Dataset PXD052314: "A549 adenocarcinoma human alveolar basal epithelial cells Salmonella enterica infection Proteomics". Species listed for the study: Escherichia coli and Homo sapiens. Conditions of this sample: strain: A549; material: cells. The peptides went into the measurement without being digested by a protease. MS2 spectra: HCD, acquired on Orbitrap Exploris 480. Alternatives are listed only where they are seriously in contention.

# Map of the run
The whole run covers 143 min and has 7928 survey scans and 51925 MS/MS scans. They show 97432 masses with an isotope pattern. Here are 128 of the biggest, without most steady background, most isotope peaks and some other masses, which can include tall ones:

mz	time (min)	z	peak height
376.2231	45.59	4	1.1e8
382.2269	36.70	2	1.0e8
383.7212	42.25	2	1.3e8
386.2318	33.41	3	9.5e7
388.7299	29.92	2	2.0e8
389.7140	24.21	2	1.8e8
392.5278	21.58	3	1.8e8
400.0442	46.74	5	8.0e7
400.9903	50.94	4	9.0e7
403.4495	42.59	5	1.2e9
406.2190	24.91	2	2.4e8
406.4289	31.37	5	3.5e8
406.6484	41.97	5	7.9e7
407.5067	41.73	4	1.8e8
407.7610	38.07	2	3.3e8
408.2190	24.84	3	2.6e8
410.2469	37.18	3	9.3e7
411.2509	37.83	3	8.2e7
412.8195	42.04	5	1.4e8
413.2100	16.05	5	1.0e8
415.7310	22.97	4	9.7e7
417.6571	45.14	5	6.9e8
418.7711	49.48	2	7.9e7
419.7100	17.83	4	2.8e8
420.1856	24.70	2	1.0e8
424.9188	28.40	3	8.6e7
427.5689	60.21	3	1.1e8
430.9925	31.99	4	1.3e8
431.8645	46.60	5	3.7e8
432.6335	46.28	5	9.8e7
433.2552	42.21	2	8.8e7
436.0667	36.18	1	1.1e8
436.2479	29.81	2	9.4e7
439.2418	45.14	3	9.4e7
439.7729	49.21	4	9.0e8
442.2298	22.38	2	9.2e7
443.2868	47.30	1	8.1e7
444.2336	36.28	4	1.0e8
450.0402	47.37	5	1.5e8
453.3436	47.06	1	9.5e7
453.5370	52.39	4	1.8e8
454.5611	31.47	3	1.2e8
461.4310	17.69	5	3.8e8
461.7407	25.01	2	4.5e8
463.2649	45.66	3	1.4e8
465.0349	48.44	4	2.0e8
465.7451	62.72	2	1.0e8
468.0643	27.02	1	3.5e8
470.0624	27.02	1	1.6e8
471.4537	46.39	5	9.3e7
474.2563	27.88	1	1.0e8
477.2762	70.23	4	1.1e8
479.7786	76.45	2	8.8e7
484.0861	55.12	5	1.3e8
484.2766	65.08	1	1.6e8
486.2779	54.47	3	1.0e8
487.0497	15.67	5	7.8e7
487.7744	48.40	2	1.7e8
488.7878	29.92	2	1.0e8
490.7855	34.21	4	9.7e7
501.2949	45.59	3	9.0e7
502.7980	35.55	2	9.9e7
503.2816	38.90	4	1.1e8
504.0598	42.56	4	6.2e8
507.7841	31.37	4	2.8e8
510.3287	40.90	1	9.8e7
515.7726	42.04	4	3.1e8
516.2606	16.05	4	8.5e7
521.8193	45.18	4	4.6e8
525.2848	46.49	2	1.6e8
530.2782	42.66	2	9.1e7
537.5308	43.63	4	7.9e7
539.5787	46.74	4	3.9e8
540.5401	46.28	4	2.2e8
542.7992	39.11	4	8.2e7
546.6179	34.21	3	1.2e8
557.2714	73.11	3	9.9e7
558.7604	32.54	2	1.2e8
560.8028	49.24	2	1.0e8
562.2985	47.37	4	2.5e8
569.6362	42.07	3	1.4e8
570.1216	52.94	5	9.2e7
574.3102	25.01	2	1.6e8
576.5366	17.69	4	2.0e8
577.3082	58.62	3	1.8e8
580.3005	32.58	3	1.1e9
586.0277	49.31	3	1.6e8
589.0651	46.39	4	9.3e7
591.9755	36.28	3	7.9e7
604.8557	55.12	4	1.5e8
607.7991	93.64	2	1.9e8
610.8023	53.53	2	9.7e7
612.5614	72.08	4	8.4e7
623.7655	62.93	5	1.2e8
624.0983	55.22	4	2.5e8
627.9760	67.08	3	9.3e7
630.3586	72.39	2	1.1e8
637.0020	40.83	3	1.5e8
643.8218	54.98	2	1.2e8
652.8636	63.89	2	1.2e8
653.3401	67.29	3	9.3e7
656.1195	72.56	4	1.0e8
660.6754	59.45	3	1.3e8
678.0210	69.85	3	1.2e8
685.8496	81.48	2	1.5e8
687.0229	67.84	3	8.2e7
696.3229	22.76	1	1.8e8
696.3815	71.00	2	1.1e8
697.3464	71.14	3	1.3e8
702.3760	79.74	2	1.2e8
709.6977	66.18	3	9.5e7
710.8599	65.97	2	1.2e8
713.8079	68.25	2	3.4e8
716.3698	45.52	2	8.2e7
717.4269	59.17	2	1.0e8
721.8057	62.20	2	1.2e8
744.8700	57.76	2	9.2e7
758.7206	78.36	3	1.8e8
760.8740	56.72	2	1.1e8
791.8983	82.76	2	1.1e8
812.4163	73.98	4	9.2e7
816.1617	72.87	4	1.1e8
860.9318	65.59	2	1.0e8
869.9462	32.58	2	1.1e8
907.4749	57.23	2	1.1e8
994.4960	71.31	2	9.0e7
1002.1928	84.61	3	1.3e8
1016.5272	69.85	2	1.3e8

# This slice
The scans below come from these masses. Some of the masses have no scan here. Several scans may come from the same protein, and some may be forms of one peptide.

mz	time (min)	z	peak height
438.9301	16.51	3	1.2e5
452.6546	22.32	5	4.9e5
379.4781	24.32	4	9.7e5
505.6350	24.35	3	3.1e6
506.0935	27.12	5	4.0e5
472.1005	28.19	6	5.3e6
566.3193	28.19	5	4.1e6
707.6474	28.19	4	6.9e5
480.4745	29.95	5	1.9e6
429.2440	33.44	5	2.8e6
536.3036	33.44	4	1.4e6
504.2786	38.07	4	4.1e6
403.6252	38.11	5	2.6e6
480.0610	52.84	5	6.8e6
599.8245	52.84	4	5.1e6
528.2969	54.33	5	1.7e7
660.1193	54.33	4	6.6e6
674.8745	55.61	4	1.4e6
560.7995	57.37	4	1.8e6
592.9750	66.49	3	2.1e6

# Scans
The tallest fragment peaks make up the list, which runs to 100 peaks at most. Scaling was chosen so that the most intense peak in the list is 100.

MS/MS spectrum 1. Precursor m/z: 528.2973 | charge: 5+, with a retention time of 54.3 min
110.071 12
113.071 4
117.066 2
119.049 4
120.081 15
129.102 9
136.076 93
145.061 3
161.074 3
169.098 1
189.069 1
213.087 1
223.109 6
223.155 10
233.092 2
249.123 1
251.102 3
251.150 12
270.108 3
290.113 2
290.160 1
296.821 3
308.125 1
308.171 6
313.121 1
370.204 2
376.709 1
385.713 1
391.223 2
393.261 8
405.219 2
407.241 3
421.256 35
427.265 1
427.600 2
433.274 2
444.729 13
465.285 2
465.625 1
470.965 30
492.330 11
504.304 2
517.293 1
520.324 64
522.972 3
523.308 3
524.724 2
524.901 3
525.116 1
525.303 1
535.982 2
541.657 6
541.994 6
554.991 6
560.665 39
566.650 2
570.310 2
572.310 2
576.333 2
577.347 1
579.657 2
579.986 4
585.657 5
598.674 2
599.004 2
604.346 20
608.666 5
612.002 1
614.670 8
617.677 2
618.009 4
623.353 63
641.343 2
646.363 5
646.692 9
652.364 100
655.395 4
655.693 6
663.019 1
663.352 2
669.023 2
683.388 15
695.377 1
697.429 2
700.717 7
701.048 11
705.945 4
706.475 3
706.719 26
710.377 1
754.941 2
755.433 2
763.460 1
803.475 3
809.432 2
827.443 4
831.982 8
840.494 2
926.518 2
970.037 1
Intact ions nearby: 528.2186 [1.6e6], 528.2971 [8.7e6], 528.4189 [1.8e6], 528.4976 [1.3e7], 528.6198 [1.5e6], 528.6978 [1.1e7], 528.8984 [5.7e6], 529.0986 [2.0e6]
Leading candidate: HIGLVYSGMGPDYRVLVHRARKL
Estimated confidence: firm
Other contenders: nothing close
Source protein: Proteasome subunit alpha type-2 (PSMA2, P25787)
Fragment annotation: 705.95 y11^2 | 470.97 y11^3 | 763.46 y12^2 | 541.66 y13^3 | 840.49 y14^2 | 560.67 y14^3 | 604.35 y15^3 | 623.35 y16^3 | 652.36 y17^3 | 706.72 y18^3 | 251.15 b2 | 308.17 b3 | 421.26 b4 | 520.32 b5 | 683.39 b6 | 385.71 b7^2 | 827.44 b8 | 697.43 y11-NH3^2 | 754.94 y12-NH3^2 | 803.48 y13-NH3^2 | 831.98 y14-NH3^2 | 290.16 b3-H2O | 376.71 b7-H2O^2 | 809.43 b8-H2O | 405.22 b8-H2O^2 | 223.16 a2 | 393.26 a4 | 492.33 a5 | 655.40 a6 | 117.07 internal SG-CO | 145.06 internal SG | 161.07 internal GM-CO | 189.07 internal GM | 213.09 internal PD | 223.11 internal YS-CO | 233.09 internal YS-H2O | 251.10 internal YS | 270.11 internal GPD | 290.11 internal YSG-H2O | 308.13 internal YSG | 110.07 imm(H) | 136.08 imm(Y) | 541.99 y13^3 iso1

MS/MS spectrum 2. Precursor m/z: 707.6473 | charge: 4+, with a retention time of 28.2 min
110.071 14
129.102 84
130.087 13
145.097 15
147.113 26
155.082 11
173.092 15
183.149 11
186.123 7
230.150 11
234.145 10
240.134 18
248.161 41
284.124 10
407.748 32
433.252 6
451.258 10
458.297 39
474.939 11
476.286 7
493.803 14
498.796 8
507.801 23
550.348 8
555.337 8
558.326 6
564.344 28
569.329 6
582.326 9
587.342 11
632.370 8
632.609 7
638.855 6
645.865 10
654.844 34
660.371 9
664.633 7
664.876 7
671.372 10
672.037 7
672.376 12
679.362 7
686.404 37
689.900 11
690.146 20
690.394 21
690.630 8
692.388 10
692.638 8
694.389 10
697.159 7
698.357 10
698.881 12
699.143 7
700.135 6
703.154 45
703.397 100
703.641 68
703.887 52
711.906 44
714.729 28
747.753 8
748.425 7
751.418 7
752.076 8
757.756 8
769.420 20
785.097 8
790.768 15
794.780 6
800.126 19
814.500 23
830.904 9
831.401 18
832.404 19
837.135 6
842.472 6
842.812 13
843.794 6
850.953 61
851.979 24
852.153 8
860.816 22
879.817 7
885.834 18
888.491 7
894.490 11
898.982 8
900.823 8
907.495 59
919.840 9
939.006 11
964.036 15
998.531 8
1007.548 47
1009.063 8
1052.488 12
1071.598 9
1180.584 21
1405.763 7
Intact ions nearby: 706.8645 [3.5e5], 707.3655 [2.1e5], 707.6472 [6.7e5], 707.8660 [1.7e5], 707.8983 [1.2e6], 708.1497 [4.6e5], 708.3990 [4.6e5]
Leading candidate: ATEKKQKSILYDERSVHKVEPITK
Estimated confidence: firm
Other contenders: nothing close
Source protein: Proteasome subunit alpha type-2 (PSMA2, P25787)
Fragment annotation: 147.11 y1 | 248.16 y2 | 458.30 y4 | 587.34 y5 | 686.40 y6 | 814.50 y7 | 476.29 y8^2 | 569.33 y10^2 | 711.91 y12^2 | 474.94 y12^3 | 769.42 y13^2 | 850.95 y14^2 | 907.50 y15^2 | 964.04 y16^2 | 800.13 y20^3 | 842.81 y21^3 | 632.37 y21^4 | 885.83 y22^3 | 173.09 b2 | 558.33 b5 | 407.75 b7^2 | 451.26 b8^2 | 507.80 b9^2 | 564.34 b10^2 | 645.87 b11^2 | 1405.76 b12 | 703.40 b12^2 | 939.01 b16^2 | 1007.55 b17^2 | 672.04 b17^3 | 1071.60 b18^2 | 714.73 b18^3 | 747.75 b19^3 | 790.77 b20^3 | 860.82 b22^3 | 894.49 b23^3 | 129.10 y1-H2O | 130.09 y1-NH3 | 230.15 y2-H2O | 898.98 y15-NH3^2 | 155.08 b2-H2O | 284.12 b3-H2O | 498.80 b9-H2O^2 | 555.34 b10-H2O^2 | 694.39 b12-H2O^2 | 998.53 b17-H2O^2 | 145.10 a2 | 703.15 precursor-H2O^4 | 110.07 imm(H) | 672.38 b17^3 iso1

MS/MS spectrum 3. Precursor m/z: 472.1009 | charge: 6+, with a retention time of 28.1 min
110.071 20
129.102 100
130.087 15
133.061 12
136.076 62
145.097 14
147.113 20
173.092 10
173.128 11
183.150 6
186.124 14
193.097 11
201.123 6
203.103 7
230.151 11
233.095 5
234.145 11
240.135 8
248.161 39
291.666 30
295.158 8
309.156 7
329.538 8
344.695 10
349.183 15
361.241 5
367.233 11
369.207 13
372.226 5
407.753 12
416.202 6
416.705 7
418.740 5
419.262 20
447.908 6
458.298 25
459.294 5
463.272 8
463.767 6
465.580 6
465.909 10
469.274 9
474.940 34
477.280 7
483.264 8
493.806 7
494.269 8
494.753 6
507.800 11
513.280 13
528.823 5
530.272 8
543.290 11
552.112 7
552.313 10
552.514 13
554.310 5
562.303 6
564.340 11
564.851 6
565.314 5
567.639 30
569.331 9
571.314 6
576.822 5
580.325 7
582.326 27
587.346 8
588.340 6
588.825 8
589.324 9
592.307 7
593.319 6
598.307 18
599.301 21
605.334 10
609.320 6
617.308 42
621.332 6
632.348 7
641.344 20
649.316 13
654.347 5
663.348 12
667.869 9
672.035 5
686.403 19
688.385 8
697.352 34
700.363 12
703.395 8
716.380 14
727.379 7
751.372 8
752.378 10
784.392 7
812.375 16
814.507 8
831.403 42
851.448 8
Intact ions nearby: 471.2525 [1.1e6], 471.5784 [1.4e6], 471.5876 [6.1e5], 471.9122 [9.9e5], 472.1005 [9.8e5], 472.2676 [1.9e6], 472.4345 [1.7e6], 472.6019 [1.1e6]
The same neutral mass as scan 2, in a different charge state and at about the same time. Recurring here: that scan's y1, y2, y4, y5, y6, y7, y10^2 and y12^3.
Leading candidate: ATEKKQKSILYDERSVHKVEPITK
Estimated confidence: firm
Other contenders: nothing close
Source protein: Proteasome subunit alpha type-2 (PSMA2, P25787)
Fragment annotation: 147.11 y1 | 248.16 y2 | 361.24 y3 | 458.30 y4 | 587.35 y5 | 686.40 y6 | 814.51 y7 | 407.75 y7^2 | 569.33 y10^2 | 474.94 y12^3 | 513.28 y13^3 | 567.64 y14^3 | 605.33 y15^3 | 173.09 b2 | 507.80 b9^2 | 564.34 b10^2 | 703.40 b12^2 | 593.32 b15^3 | 672.04 b17^3 | 129.10 y1-H2O | 130.09 y1-NH3 | 230.15 y2-H2O | 145.10 a2 | 494.27 internal HKVE | 110.07 imm(H) | 136.08 imm(Y)
Apparently also in the isolation window: MERLSVDYGKKS, 3+, precursor 471.58. Ions: 234.15 y2 | 419.26 y4 | 582.33 y5 | 617.31 b5 | 697.35 y6 | 716.38 b6 | 831.40 b7

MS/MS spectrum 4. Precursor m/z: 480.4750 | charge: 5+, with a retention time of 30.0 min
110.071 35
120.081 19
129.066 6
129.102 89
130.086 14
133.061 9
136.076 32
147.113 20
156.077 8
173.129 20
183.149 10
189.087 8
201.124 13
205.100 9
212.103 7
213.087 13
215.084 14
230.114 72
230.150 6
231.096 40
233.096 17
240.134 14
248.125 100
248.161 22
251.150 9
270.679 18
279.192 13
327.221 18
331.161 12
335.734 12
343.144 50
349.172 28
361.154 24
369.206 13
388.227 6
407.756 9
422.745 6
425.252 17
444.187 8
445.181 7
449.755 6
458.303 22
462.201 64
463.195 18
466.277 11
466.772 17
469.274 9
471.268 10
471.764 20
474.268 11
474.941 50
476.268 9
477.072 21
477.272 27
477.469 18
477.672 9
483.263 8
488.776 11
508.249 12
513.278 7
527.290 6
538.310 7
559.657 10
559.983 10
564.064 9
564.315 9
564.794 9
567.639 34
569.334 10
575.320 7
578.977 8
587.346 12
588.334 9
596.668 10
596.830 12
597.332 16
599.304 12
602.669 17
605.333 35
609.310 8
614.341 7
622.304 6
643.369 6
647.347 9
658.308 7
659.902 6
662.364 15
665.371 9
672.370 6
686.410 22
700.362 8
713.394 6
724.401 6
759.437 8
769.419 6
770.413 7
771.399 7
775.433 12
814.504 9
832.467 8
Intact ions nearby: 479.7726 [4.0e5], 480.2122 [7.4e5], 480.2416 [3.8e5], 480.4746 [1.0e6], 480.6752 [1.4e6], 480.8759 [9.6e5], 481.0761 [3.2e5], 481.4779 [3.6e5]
Compared with scan 2, this peptide measures about 429.22 Da lighter. Recurring here: that scan's y2, y4, y5, y6, y7, y10^2, y12^3 and y13^2. Shifted by that mass, divided by the ion's charge: scan 2's b12^2 to 488.78 (b8^2 here), b16^2 to 724.40 (b12^2 here).
Leading candidate: KQKSILYDERSVHKVEPITK
Estimated confidence: firm
Other contenders: nothing close
Source protein: Proteasome subunit alpha type-2 (PSMA2, P25787)
Fragment annotation: 147.11 y1 | 248.16 y2 | 458.30 y4 | 587.35 y5 | 686.41 y6 | 814.50 y7 | 407.76 y7^2 | 569.33 y10^2 | 474.94 y12^3 | 769.42 y13^2 | 513.28 y13^3 | 567.64 y14^3 | 605.33 y15^3 | 488.78 b8^2 | 369.21 b9^3 | 724.40 b12^2 | 483.26 b12^3 | 129.10 y1-H2O | 130.09 y1-NH3 | 230.15 y2-H2O | 240.13 b2-NH3 | 120.08 b2-H2O^2 | 422.75 b7-NH3^2 | 477.07 precursor-NH3^5 | 477.27 internal SILY | 110.07 imm(H) | 136.08 imm(Y)

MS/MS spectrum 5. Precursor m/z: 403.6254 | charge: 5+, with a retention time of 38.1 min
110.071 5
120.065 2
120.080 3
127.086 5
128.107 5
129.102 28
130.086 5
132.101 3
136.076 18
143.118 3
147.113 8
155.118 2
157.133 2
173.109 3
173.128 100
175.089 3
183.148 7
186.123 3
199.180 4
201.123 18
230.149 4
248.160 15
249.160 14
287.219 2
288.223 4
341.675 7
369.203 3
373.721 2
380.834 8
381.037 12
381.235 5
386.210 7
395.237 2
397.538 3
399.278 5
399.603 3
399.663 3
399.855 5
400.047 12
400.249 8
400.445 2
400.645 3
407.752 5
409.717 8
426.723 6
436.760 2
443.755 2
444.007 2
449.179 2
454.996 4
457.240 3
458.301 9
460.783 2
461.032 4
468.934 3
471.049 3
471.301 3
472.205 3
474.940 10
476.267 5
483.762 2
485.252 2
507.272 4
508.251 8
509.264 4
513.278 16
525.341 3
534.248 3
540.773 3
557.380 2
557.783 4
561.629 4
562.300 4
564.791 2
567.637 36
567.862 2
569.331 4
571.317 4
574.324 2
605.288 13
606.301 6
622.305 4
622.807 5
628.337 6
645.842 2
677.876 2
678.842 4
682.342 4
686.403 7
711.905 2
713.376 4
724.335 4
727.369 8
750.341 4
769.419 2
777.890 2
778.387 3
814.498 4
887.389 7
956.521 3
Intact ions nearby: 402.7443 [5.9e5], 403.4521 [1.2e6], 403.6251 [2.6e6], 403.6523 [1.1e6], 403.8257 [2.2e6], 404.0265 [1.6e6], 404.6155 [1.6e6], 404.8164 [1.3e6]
Compared with scan 4, this peptide measures about 384.25 Da lighter. Recurring here: scan 4's y6, y7, y7^2, y10^2, y12^3, y13^2, y13^3 and y14^3.
Leading candidate: SILYDERSVHKVEPITK
Estimated confidence: firm
Other contenders: nothing close
Source protein: Proteasome subunit alpha type-2 (PSMA2, P25787)
Fragment annotation: 147.11 y1 | 248.16 y2 | 458.30 y4 | 686.40 y6 | 814.50 y7 | 407.75 y7^2 | 569.33 y10^2 | 711.91 y12^2 | 474.94 y12^3 | 769.42 y13^2 | 513.28 y13^3 | 567.64 y14^3 | 201.12 b2 | 129.10 y1-H2O | 130.09 y1-NH3 | 230.15 y2-H2O | 173.13 a2 | 110.07 imm(H) | 136.08 imm(Y)

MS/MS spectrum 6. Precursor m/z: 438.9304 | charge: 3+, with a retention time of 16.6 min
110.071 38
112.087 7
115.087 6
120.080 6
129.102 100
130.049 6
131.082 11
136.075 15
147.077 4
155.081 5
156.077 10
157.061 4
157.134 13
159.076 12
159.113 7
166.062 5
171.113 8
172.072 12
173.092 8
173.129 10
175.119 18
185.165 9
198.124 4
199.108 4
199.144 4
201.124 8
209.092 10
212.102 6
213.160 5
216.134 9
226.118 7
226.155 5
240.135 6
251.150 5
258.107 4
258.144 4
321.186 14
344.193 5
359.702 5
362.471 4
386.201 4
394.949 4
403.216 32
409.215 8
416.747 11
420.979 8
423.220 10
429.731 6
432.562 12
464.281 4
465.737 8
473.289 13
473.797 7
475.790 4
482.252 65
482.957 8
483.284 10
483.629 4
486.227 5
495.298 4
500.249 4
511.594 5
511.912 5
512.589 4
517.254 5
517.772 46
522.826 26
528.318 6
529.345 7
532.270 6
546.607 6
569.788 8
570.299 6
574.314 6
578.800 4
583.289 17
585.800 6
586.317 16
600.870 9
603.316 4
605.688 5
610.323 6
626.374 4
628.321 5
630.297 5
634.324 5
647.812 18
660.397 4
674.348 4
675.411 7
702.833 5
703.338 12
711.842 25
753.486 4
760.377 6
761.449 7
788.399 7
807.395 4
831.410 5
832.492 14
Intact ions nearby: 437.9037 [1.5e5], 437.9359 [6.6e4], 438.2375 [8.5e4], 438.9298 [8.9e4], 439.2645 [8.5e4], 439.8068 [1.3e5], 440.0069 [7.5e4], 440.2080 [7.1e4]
Leading candidate: NGVVLATEKKQK
Estimated confidence: good
Other contenders: nothing close
Source protein: Proteasome subunit alpha type-2 (PSMA2, P25787)
Fragment annotation: 660.40 y5 | 761.45 y6 | 832.49 y7 | 416.75 y7^2 | 473.29 y8^2 | 522.83 y9^2 | 600.87 y11^2 | 172.07 b2 | 483.28 b5 | 129.10 y1-H2O | 258.14 y2-NH3 | 464.28 y8-H2O^2

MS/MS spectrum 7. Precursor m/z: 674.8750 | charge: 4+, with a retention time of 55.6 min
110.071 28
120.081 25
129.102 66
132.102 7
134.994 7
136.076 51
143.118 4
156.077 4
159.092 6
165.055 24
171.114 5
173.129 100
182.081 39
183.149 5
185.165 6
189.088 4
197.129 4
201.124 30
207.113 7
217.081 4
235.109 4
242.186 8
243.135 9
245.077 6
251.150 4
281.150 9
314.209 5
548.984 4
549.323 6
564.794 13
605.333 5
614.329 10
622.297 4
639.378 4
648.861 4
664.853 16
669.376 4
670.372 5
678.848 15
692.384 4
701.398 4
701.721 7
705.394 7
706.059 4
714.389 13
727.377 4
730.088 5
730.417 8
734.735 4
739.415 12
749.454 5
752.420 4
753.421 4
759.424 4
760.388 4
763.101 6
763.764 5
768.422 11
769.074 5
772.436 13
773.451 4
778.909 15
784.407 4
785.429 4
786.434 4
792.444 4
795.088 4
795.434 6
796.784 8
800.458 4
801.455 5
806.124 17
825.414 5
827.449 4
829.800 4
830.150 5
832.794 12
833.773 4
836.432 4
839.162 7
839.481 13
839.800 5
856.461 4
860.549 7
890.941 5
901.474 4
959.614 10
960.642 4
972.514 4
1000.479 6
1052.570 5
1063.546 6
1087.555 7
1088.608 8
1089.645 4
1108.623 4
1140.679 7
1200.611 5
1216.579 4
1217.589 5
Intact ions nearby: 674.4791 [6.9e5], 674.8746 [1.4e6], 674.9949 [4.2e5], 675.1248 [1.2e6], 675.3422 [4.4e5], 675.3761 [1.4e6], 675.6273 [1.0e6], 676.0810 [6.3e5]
Leading candidate: SILYDERSVHKVEPITKHIGLVY
Estimated confidence: firm
Other contenders: nothing close
Source protein: Proteasome subunit alpha type-2 (PSMA2, P25787)
Fragment annotation: 182.08 y1 | 281.15 y2 | 701.40 y6 | 1140.68 y10 | 832.79 y21^3 | 201.12 b2 | 314.21 b3 | 1063.55 b9 | 1200.61 b10 | 664.85 b11^2 | 714.39 b12^2 | 778.91 b13^2 | 768.42 b20^3 | 806.12 b21^3 | 173.13 a2 | 670.37 precursor-H2O^4 | 143.12 internal IG-CO | 171.11 internal IG | 217.08 internal DE-CO | 245.08 internal DE | 251.15 internal HI | 110.07 imm(H) | 136.08 imm(Y)

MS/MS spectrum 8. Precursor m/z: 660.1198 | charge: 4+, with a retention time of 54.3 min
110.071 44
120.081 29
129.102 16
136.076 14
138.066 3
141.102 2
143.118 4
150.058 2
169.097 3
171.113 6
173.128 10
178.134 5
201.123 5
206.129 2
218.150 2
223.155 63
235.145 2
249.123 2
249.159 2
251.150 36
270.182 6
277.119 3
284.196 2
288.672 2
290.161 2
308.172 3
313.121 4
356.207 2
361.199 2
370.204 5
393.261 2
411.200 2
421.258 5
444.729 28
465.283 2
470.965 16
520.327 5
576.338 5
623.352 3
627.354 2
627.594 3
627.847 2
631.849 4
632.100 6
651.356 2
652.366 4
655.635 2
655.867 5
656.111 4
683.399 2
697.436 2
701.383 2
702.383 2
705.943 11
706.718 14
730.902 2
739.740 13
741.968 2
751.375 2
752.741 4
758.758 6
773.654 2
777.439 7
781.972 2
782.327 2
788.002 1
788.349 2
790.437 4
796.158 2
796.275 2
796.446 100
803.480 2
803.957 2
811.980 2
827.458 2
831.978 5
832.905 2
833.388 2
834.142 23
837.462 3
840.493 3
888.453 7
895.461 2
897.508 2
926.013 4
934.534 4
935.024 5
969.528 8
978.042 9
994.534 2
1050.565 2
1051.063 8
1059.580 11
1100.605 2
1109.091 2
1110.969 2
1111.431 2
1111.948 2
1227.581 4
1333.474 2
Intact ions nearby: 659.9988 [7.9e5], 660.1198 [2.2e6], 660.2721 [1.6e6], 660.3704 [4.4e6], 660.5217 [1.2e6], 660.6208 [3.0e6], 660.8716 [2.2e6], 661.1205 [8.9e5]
Same neutral mass as scan 1, in a different charge state and at about the same time. Shared peaks include that scan's b5, b6, y11^2, y11^3, y14^2, y16^3, y17^3 and y18^3.
Leading candidate: HIGLVYSGMGPDYRVLVHRARKL
Estimated confidence: good
Other contenders: nothing close
Source protein: Proteasome subunit alpha type-2 (PSMA2, P25787)
Fragment annotation: 705.94 y11^2 | 470.97 y11^3 | 811.98 y13^2 | 840.49 y14^2 | 934.53 y16^2 | 623.35 y16^3 | 978.04 y17^2 | 652.37 y17^3 | 1059.58 y18^2 | 706.72 y18^3 | 1109.09 y19^2 | 739.74 y19^3 | 777.44 y20^3 | 796.45 y21^3 | 834.14 y22^3 | 251.15 b2 | 308.17 b3 | 421.26 b4 | 520.33 b5 | 683.40 b6 | 1227.58 b12 | 697.44 y11-NH3^2 | 803.48 y13-NH3^2 | 831.98 y14-NH3^2 | 897.51 y15-NH3^2 | 926.01 y16-NH3^2 | 969.53 y17-NH3^2 | 1050.57 y18-H2O^2 | 1051.06 y18-NH3^2 | 1100.61 y19-NH3^2 | 290.16 b3-H2O | 223.16 a2 | 393.26 a4 | 655.87 precursor-NH3^4 | 143.12 internal IG-CO | 171.11 internal IG | 270.18 internal GLV | 284.20 internal IGL | 110.07 imm(H) | 136.08 imm(Y)

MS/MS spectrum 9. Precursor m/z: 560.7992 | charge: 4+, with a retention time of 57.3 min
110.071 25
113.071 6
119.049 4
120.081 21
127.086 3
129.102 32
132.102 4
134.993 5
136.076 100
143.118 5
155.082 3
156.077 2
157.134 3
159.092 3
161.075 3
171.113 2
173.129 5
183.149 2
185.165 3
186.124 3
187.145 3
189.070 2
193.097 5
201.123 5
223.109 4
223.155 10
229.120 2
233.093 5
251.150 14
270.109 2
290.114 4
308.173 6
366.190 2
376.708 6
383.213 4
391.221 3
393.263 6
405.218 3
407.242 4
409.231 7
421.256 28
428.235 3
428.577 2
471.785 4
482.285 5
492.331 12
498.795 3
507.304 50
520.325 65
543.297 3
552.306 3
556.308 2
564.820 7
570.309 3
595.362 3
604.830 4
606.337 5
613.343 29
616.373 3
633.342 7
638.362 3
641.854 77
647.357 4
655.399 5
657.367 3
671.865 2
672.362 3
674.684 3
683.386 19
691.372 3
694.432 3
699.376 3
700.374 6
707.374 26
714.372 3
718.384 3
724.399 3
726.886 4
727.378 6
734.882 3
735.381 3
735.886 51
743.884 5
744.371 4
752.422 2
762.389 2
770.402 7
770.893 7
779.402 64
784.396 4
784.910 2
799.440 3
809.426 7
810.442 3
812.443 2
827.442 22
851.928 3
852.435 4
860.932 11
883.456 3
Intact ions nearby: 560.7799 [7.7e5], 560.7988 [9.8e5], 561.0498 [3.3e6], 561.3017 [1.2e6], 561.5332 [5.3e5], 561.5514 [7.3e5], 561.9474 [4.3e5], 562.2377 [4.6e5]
Compared with scan 8, the neutral mass is about 397.28 Da lighter. The peaks in common include scan 8's b2, b3, b4, b5 and b6. Shifted by that mass, divided by the ion's charge: scan 8's y11^2 to 507.30 (y8^2 here), y13^2 to 613.34 (y10^2 here), y14^2 to 641.85 (y11^2 here), y16^2 to 735.89 (y13^2 here), y17^2 to 779.40 (y14^2 here).
Leading candidate: HIGLVYSGMGPDYRVLVHRA
Estimated confidence: firm
Other contenders: nothing close
Source protein: Proteasome subunit alpha type-2 (PSMA2, P25787)
Fragment annotation: 383.21 y3 | 482.29 y4 | 595.36 y5 | 694.43 y6 | 507.30 y8^2 | 564.82 y9^2 | 613.34 y10^2 | 409.23 y10^3 | 641.85 y11^2 | 428.24 y11^3 | 707.37 y12^2 | 735.89 y13^2 | 779.40 y14^2 | 860.93 y15^2 | 251.15 b2 | 308.17 b3 | 421.26 b4 | 520.33 b5 | 683.39 b6 | 827.44 b8 | 366.19 y3-NH3 | 498.80 y8-NH3^2 | 556.31 y9-NH3^2 | 604.83 y10-NH3^2 | 633.34 y11-NH3^2 | 726.89 y13-H2O^2 | 727.38 y13-NH3^2 | 770.40 y14-H2O^2 | 770.89 y14-NH3^2 | 851.93 y15-H2O^2 | 376.71 b7-H2O^2 | 809.43 b8-H2O | 405.22 b8-H2O^2 | 223.16 a2 | 393.26 a4 | 492.33 a5 | 799.44 a8 | 127.09 internal GP-CO | 143.12 internal IG-CO | 155.08 internal GP | 161.08 internal GM-CO | 171.11 internal IG | 189.07 internal GM | 270.11 internal GPD | 110.07 imm(H) | 136.08 imm(Y) | 852.44 y15-H2O^2 iso1

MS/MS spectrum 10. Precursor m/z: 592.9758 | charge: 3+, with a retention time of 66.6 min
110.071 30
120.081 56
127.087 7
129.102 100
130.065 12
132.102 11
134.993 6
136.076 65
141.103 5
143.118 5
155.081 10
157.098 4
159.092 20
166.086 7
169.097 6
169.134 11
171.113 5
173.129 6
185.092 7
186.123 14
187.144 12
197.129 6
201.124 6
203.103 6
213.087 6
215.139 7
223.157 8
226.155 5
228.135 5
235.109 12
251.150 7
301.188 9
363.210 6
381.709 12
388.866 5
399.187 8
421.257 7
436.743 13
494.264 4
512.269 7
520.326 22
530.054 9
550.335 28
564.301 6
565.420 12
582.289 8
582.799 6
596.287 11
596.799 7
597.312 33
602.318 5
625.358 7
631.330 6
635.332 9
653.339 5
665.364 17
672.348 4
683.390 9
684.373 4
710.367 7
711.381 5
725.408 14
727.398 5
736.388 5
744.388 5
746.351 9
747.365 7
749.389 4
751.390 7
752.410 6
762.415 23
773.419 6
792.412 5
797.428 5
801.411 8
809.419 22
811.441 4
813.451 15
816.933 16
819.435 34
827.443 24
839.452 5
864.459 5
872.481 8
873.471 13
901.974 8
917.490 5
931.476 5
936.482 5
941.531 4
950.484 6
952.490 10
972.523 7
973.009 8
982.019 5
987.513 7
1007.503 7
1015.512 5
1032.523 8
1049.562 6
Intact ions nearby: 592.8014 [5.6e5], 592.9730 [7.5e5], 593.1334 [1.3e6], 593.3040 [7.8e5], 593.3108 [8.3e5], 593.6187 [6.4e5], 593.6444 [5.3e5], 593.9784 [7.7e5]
Against scan 9, this peptide measures about 463.26 Da lighter. Shared peaks include scan 9's b2, b4, b5, b6 and b8. Shifted by that mass, divided by the ion's charge: that scan's y5 to 132.10 (y1 here), y10^2 to 381.71 (y6^2 here).
Leading candidate: HIGLVYSGMGPDYRVL
Estimated confidence: firm
Other contenders: nothing close
Source protein: Proteasome subunit alpha type-2 (PSMA2, P25787)
Fragment annotation: 132.10 y1 | 550.34 y4 | 665.36 y5 | 762.42 y6 | 381.71 y6^2 | 819.44 y7 | 950.48 y8 | 1007.50 y9 | 251.15 b2 | 421.26 b4 | 520.33 b5 | 683.39 b6 | 827.44 b8 | 1015.51 b10 | 752.41 b7-H2O | 223.16 a2 | 987.51 a10 | 110.07 imm(H) | 136.08 imm(Y)

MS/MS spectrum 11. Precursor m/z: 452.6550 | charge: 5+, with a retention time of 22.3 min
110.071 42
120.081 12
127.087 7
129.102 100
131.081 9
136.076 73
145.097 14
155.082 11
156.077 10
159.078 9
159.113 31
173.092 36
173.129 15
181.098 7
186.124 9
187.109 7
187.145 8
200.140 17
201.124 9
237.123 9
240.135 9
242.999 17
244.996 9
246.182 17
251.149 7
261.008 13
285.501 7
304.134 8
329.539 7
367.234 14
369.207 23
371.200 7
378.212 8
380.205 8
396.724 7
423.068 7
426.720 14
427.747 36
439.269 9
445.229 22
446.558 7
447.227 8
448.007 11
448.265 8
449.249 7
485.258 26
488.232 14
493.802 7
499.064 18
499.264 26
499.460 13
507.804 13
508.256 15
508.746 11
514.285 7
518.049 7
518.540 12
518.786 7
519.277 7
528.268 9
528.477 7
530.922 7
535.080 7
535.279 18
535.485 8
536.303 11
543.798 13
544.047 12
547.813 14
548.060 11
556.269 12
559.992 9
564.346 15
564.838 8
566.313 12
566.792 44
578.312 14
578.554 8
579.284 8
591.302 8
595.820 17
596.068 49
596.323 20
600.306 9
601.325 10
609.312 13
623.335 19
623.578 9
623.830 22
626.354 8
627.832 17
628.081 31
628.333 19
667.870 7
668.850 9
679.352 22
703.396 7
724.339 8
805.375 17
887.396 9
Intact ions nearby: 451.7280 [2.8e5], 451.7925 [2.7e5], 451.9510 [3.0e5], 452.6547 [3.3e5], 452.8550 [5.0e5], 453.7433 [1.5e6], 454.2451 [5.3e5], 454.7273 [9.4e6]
Compared with scan 2, the neutral mass is about 568.32 Da lighter. The peaks in common include scan 2's b2, b9^2, b10^2 and b12^2. Moved by the same mass, divided by the ion's charge: scan 2's y7 to 246.18 (y2 here), y12^2 to 427.75 (y7^2 here), y12^3 to 285.50 (y7^3 here), y13^2 to 485.26 (y8^2 here), y14^2 to 566.79 (y9^2 here).
Leading candidate: ATEKKQKSILYDERSVHKV
Estimated confidence: good
Other contenders: nothing close
Source protein: Proteasome subunit alpha type-2 (PSMA2, P25787)
Fragment annotation: 246.18 y2 | 427.75 y7^2 | 285.50 y7^3 | 485.26 y8^2 | 566.79 y9^2 | 623.34 y10^2 | 173.09 b2 | 507.80 b9^2 | 564.35 b10^2 | 703.40 b12^2 | 155.08 b2-H2O | 145.10 a2 | 449.25 precursor-NH3^5 | 110.07 imm(H) | 136.08 imm(Y)

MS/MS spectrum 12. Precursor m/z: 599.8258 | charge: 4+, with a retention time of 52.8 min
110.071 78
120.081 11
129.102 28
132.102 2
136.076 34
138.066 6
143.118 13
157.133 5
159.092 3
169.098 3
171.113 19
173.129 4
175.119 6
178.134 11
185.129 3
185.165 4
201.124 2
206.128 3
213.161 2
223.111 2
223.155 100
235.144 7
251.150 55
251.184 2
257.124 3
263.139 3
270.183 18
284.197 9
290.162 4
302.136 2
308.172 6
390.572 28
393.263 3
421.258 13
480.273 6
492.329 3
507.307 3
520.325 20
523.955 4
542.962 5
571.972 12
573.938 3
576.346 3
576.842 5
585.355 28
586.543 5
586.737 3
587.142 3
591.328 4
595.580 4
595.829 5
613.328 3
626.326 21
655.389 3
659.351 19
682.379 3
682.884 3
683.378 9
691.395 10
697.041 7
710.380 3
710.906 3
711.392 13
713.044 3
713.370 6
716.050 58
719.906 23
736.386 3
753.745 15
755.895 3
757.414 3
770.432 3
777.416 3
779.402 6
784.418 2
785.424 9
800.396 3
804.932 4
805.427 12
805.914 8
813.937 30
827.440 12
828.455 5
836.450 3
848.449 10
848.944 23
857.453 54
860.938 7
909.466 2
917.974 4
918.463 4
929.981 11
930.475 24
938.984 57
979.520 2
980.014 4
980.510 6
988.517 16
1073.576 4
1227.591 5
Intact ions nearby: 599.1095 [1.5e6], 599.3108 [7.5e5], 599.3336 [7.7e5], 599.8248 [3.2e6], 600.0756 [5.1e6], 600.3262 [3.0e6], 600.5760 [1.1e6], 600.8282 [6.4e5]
Against scan 9, this peptide measures about 156.11 Da heavier. Shared peaks include that scan's b2, b3, b4, b5 and b8. Moved by the same mass, divided by the ion's charge: scan 9's y8^2 to 585.36 (y9^2 here), y10^2 to 691.40 (y11^2 here), y11^2 to 719.91 (y12^2 here), y11^3 to 480.27 (y12^3 here), y12^2 to 785.42 (y13^2 here).
Leading candidate: HIGLVYSGMGPDYRVLVHRAR
Estimated confidence: firm
Other contenders: nothing close
Source protein: Proteasome subunit alpha type-2 (PSMA2, P25787)
Fragment annotation: 175.12 y1 | 585.36 y9^2 | 390.57 y9^3 | 691.40 y11^2 | 719.91 y12^2 | 480.27 y12^3 | 785.42 y13^2 | 523.96 y13^3 | 813.94 y14^2 | 542.96 y14^3 | 857.45 y15^2 | 571.97 y15^3 | 938.98 y16^2 | 626.33 y16^3 | 988.52 y17^2 | 659.35 y17^3 | 697.04 y18^3 | 1073.58 y19^2 | 716.05 y19^3 | 753.75 y20^3 | 251.15 b2 | 308.17 b3 | 421.26 b4 | 520.33 b5 | 827.44 b8 | 1227.59 b12 | 576.84 y9-NH3^2 | 682.88 y11-NH3^2 | 710.91 y12-H2O^2 | 711.39 y12-NH3^2 | 804.93 y14-H2O^2 | 805.43 y14-NH3^2 | 848.45 y15-H2O^2 | 848.94 y15-NH3^2 | 929.98 y16-H2O^2 | 930.48 y16-NH3^2 | 979.52 y17-H2O^2 | 980.01 y17-NH3^2 | 290.16 b3-H2O | 223.16 a2 | 393.26 a4 | 492.33 a5 | 143.12 internal IG-CO | 171.11 internal IG | 185.17 internal LV-CO | 213.16 internal LV | 235.14 internal VY-CO | 263.14 internal VY | 270.18 internal GLV | 284.20 internal IGL | 110.07 imm(H) | 136.08 imm(Y) | 980.51 y17-NH3^2 iso1

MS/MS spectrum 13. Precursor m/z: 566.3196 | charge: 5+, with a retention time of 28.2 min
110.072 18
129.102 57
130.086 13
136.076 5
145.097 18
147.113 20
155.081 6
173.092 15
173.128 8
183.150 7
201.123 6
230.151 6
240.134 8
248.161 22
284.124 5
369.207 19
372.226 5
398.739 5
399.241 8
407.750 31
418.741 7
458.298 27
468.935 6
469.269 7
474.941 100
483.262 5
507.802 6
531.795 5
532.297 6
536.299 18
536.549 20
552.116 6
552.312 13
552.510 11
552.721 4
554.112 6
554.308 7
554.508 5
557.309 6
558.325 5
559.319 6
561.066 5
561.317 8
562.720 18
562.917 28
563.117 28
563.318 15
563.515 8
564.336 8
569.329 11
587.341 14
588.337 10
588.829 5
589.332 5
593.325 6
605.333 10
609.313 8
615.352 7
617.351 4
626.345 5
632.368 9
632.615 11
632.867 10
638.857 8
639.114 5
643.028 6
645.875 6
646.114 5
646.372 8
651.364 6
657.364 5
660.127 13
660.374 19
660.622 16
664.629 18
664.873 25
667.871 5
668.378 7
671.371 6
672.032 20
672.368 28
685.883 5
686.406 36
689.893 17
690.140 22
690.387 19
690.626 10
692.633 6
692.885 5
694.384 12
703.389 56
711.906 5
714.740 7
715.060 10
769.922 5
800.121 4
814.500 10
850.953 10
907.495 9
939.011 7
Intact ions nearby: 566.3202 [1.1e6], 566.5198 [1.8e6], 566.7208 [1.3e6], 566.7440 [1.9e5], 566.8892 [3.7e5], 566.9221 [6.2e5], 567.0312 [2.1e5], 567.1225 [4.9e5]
The same neutral mass as scan 3, at another charge and at about the same time. The peaks in common include that scan's y1, y2, y4, y5, y6, y7, y12^3 and y15^3.
Leading candidate: ATEKKQKSILYDERSVHKVEPITK
Estimated confidence: firm
Other contenders: nothing close
Source protein: Proteasome subunit alpha type-2 (PSMA2, P25787)
Fragment annotation: 147.11 y1 | 248.16 y2 | 458.30 y4 | 587.34 y5 | 686.41 y6 | 814.50 y7 | 711.91 y12^2 | 474.94 y12^3 | 850.95 y14^2 | 907.50 y15^2 | 605.33 y15^3 | 643.03 y16^3 | 800.12 y20^3 | 552.12 y23^5 | 173.09 b2 | 558.33 b5 | 507.80 b9^2 | 645.88 b11^2 | 703.39 b12^2 | 593.33 b15^3 | 939.01 b16^2 | 626.35 b16^3 | 672.03 b17^3 | 129.10 y1-H2O | 130.09 y1-NH3 | 230.15 y2-H2O | 399.24 y7-NH3^2 | 155.08 b2-H2O | 284.12 b3-H2O | 668.38 b6-H2O | 398.74 b7-H2O^2 | 694.38 b12-H2O^2 | 145.10 a2 | 562.72 precursor-H2O^5 | 562.92 precursor-NH3^5 | 173.13 internal SI-CO | 201.12 internal SI | 110.07 imm(H) | 136.08 imm(Y) | 552.31 y23^5 iso1 | 552.51 y23^5 iso2 | 563.12 precursor-NH3^5 iso1 | 563.32 precursor-NH3^5 iso2 | 563.52 precursor-NH3^5 iso3 | 646.37 b11^2 iso1 | 672.37 b17^3 iso1

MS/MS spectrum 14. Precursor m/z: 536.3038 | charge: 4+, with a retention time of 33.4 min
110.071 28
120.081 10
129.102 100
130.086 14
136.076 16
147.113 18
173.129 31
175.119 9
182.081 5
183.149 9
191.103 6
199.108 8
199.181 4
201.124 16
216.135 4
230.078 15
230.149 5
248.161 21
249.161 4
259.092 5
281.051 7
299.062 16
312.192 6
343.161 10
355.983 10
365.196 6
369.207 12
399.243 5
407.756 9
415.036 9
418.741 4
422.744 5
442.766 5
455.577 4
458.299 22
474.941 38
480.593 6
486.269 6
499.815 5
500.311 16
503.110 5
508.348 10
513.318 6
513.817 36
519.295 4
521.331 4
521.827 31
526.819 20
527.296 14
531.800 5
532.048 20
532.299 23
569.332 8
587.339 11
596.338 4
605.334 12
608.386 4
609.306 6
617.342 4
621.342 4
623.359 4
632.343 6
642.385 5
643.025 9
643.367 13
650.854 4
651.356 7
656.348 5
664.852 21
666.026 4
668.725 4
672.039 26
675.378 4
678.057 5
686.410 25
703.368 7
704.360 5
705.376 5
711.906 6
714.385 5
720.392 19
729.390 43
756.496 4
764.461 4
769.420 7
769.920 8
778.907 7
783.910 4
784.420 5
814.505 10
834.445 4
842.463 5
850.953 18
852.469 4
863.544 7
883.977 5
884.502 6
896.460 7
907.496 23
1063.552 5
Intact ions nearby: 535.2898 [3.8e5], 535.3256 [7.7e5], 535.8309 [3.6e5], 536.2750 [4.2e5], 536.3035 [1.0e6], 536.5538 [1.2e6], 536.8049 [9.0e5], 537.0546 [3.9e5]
Compared with scan 5, the neutral mass is about 128.10 Da heavier. Shared peaks include that scan's y4, y6, y7, y7^2, y10^2, y12^2, y12^3 and y13^2.
Leading candidate: KSILYDERSVHKVEPITK
Estimated confidence: firm
Other contenders: nothing close
Source protein: Proteasome subunit alpha type-2 (PSMA2, P25787)
Fragment annotation: 147.11 y1 | 248.16 y2 | 458.30 y4 | 587.34 y5 | 686.41 y6 | 814.51 y7 | 407.76 y7^2 | 569.33 y10^2 | 711.91 y12^2 | 474.94 y12^3 | 769.42 y13^2 | 850.95 y14^2 | 907.50 y15^2 | 605.33 y15^3 | 643.03 y16^3 | 672.04 y17^3 | 216.14 b2 | 720.39 b6 | 664.85 b11^2 | 486.27 b12^3 | 519.30 b13^3 | 666.03 b17^3 | 129.10 y1-H2O | 130.09 y1-NH3 | 230.15 y2-H2O | 399.24 y7-NH3^2 | 199.11 b2-NH3 | 312.19 b3-NH3 | 703.37 b6-NH3 | 769.92 b13-NH3^2 | 834.45 b14-NH3^2 | 531.80 precursor-H2O^4 | 532.05 precursor-NH3^4 | 173.13 internal SI-CO | 201.12 internal SI | 110.07 imm(H) | 136.08 imm(Y) | 532.30 precursor-NH3^4 iso1

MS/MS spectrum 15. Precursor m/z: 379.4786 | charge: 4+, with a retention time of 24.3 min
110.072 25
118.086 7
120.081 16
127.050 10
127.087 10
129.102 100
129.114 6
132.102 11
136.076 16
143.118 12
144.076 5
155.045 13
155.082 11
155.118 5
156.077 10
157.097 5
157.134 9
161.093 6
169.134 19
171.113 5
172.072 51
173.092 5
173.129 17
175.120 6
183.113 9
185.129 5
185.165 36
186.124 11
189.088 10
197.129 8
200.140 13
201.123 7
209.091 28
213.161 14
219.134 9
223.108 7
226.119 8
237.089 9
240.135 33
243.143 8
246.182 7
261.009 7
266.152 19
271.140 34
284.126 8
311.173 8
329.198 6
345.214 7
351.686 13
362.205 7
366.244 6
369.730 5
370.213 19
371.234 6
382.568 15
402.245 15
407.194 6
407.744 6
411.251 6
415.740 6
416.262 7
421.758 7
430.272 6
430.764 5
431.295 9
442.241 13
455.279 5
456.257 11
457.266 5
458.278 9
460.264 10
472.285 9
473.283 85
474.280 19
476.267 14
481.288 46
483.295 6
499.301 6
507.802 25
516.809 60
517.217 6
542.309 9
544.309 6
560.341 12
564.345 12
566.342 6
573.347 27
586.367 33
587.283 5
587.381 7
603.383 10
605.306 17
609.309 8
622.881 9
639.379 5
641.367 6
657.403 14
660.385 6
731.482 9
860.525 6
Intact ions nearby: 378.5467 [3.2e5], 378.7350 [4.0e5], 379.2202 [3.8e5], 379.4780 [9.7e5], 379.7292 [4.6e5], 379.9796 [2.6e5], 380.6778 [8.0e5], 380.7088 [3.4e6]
Against scan 6, the neutral mass is about 200.12 Da heavier. Shared peaks include scan 6's b2 and b5. Shifted by that mass, divided by the ion's charge: scan 6's y5 to 860.53 (y7 here), y7^2 to 516.81 (y9^2 here), y8^2 to 573.35 (y10^2 here), y9^2 to 622.88 (y11^2 here).
Leading candidate: NGVVLATEKKQKSI
Estimated confidence: firm
Other contenders: nothing close
Source protein: Proteasome subunit alpha type-2 (PSMA2, P25787)
Fragment annotation: 132.10 y1 | 219.13 y2 | 603.38 y5 | 731.48 y6 | 366.24 y6^2 | 860.53 y7 | 430.76 y7^2 | 481.29 y8^2 | 516.81 y9^2 | 573.35 y10^2 | 382.57 y10^3 | 622.88 y11^2 | 172.07 b2 | 271.14 b3 | 370.21 b4 | 483.30 b5 | 201.12 y2-H2O | 421.76 y7-H2O^2 | 472.29 y8-H2O^2 | 507.80 y9-H2O^2 | 564.35 y10-H2O^2 | 155.05 b2-NH3 | 144.08 a2 | 243.14 a3

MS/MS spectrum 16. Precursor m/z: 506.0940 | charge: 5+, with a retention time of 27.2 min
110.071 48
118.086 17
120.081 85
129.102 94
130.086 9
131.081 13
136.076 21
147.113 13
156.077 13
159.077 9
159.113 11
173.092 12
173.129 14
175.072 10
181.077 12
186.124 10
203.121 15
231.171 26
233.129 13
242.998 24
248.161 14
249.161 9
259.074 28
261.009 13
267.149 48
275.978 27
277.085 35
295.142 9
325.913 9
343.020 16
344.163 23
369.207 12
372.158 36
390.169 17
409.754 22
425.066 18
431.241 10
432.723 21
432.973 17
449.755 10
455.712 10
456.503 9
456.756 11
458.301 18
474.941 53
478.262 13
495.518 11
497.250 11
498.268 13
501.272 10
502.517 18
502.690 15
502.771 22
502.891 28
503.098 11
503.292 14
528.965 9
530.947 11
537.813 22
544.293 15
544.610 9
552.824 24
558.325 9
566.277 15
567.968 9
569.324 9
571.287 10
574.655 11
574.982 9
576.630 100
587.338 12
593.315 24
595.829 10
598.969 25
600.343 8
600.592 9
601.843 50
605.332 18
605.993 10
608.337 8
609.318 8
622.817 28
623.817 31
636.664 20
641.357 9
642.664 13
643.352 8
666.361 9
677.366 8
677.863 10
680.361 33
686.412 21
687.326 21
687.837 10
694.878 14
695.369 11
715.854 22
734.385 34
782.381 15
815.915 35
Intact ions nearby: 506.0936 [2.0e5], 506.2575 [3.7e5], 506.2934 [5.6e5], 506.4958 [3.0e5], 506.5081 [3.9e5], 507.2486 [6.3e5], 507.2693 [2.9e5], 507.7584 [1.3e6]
Relative to scan 4, this peptide measures about 128.09 Da heavier. Shared peaks include that scan's y1, y2, y4, y5, y6, y12^3 and y15^3. Moved by the same mass, divided by the ion's charge: scan 4's b8^2 to 552.82 (b9^2 here).
Leading candidate: KKQKSILYDERSVHKVEPITK
Estimated confidence: good
Other contenders: nothing close
Source protein: Proteasome subunit alpha type-2 (PSMA2, P25787)
Fragment annotation: 147.11 y1 | 248.16 y2 | 458.30 y4 | 587.34 y5 | 686.41 y6 | 474.94 y12^3 | 605.33 y15^3 | 129.10 b2^2 | 552.82 b9^2 | 130.09 y1-NH3 | 608.34 b10-H2O^2 | 502.69 precursor-NH3^5 | 110.07 imm(H) | 136.08 imm(Y) | 502.89 precursor-NH3^5 iso1

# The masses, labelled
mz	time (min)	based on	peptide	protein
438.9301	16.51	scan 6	NGVVLATEKKQK	PSMA2
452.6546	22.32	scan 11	ATEKKQKSILYDERSVHKV	PSMA2
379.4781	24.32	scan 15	NGVVLATEKKQKSI	PSMA2
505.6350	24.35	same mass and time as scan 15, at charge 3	NGVVLATEKKQKSI	PSMA2
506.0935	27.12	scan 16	KKQKSILYDERSVHKVEPITK	PSMA2
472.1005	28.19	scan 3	ATEKKQKSILYDERSVHKVEPITK	PSMA2
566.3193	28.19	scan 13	ATEKKQKSILYDERSVHKVEPITK	PSMA2
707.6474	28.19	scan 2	ATEKKQKSILYDERSVHKVEPITK	PSMA2
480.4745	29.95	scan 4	KQKSILYDERSVHKVEPITK	PSMA2
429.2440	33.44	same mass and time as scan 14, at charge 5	KSILYDERSVHKVEPITK	PSMA2
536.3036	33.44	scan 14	KSILYDERSVHKVEPITK	PSMA2
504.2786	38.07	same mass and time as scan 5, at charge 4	SILYDERSVHKVEPITK	PSMA2
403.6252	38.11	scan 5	SILYDERSVHKVEPITK	PSMA2
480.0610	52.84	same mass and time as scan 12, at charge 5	HIGLVYSGMGPDYRVLVHRAR	PSMA2
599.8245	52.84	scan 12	HIGLVYSGMGPDYRVLVHRAR	PSMA2
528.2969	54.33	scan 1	HIGLVYSGMGPDYRVLVHRARKL	PSMA2
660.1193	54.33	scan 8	HIGLVYSGMGPDYRVLVHRARKL	PSMA2
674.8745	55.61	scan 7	SILYDERSVHKVEPITKHIGLVY	PSMA2
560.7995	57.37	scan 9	HIGLVYSGMGPDYRVLVHRA	PSMA2
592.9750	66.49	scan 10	HIGLVYSGMGPDYRVL	PSMA2

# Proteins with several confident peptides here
- Scans 1, 2, 3, 4, 5, 6, 7, 8, 9, 10, 11, 12, 13, 14, 15 and 16: 13 peptides of Proteasome subunit alpha type-2 (PSMA2, P25787). These scans cover residues 42-93 of its 234 residues.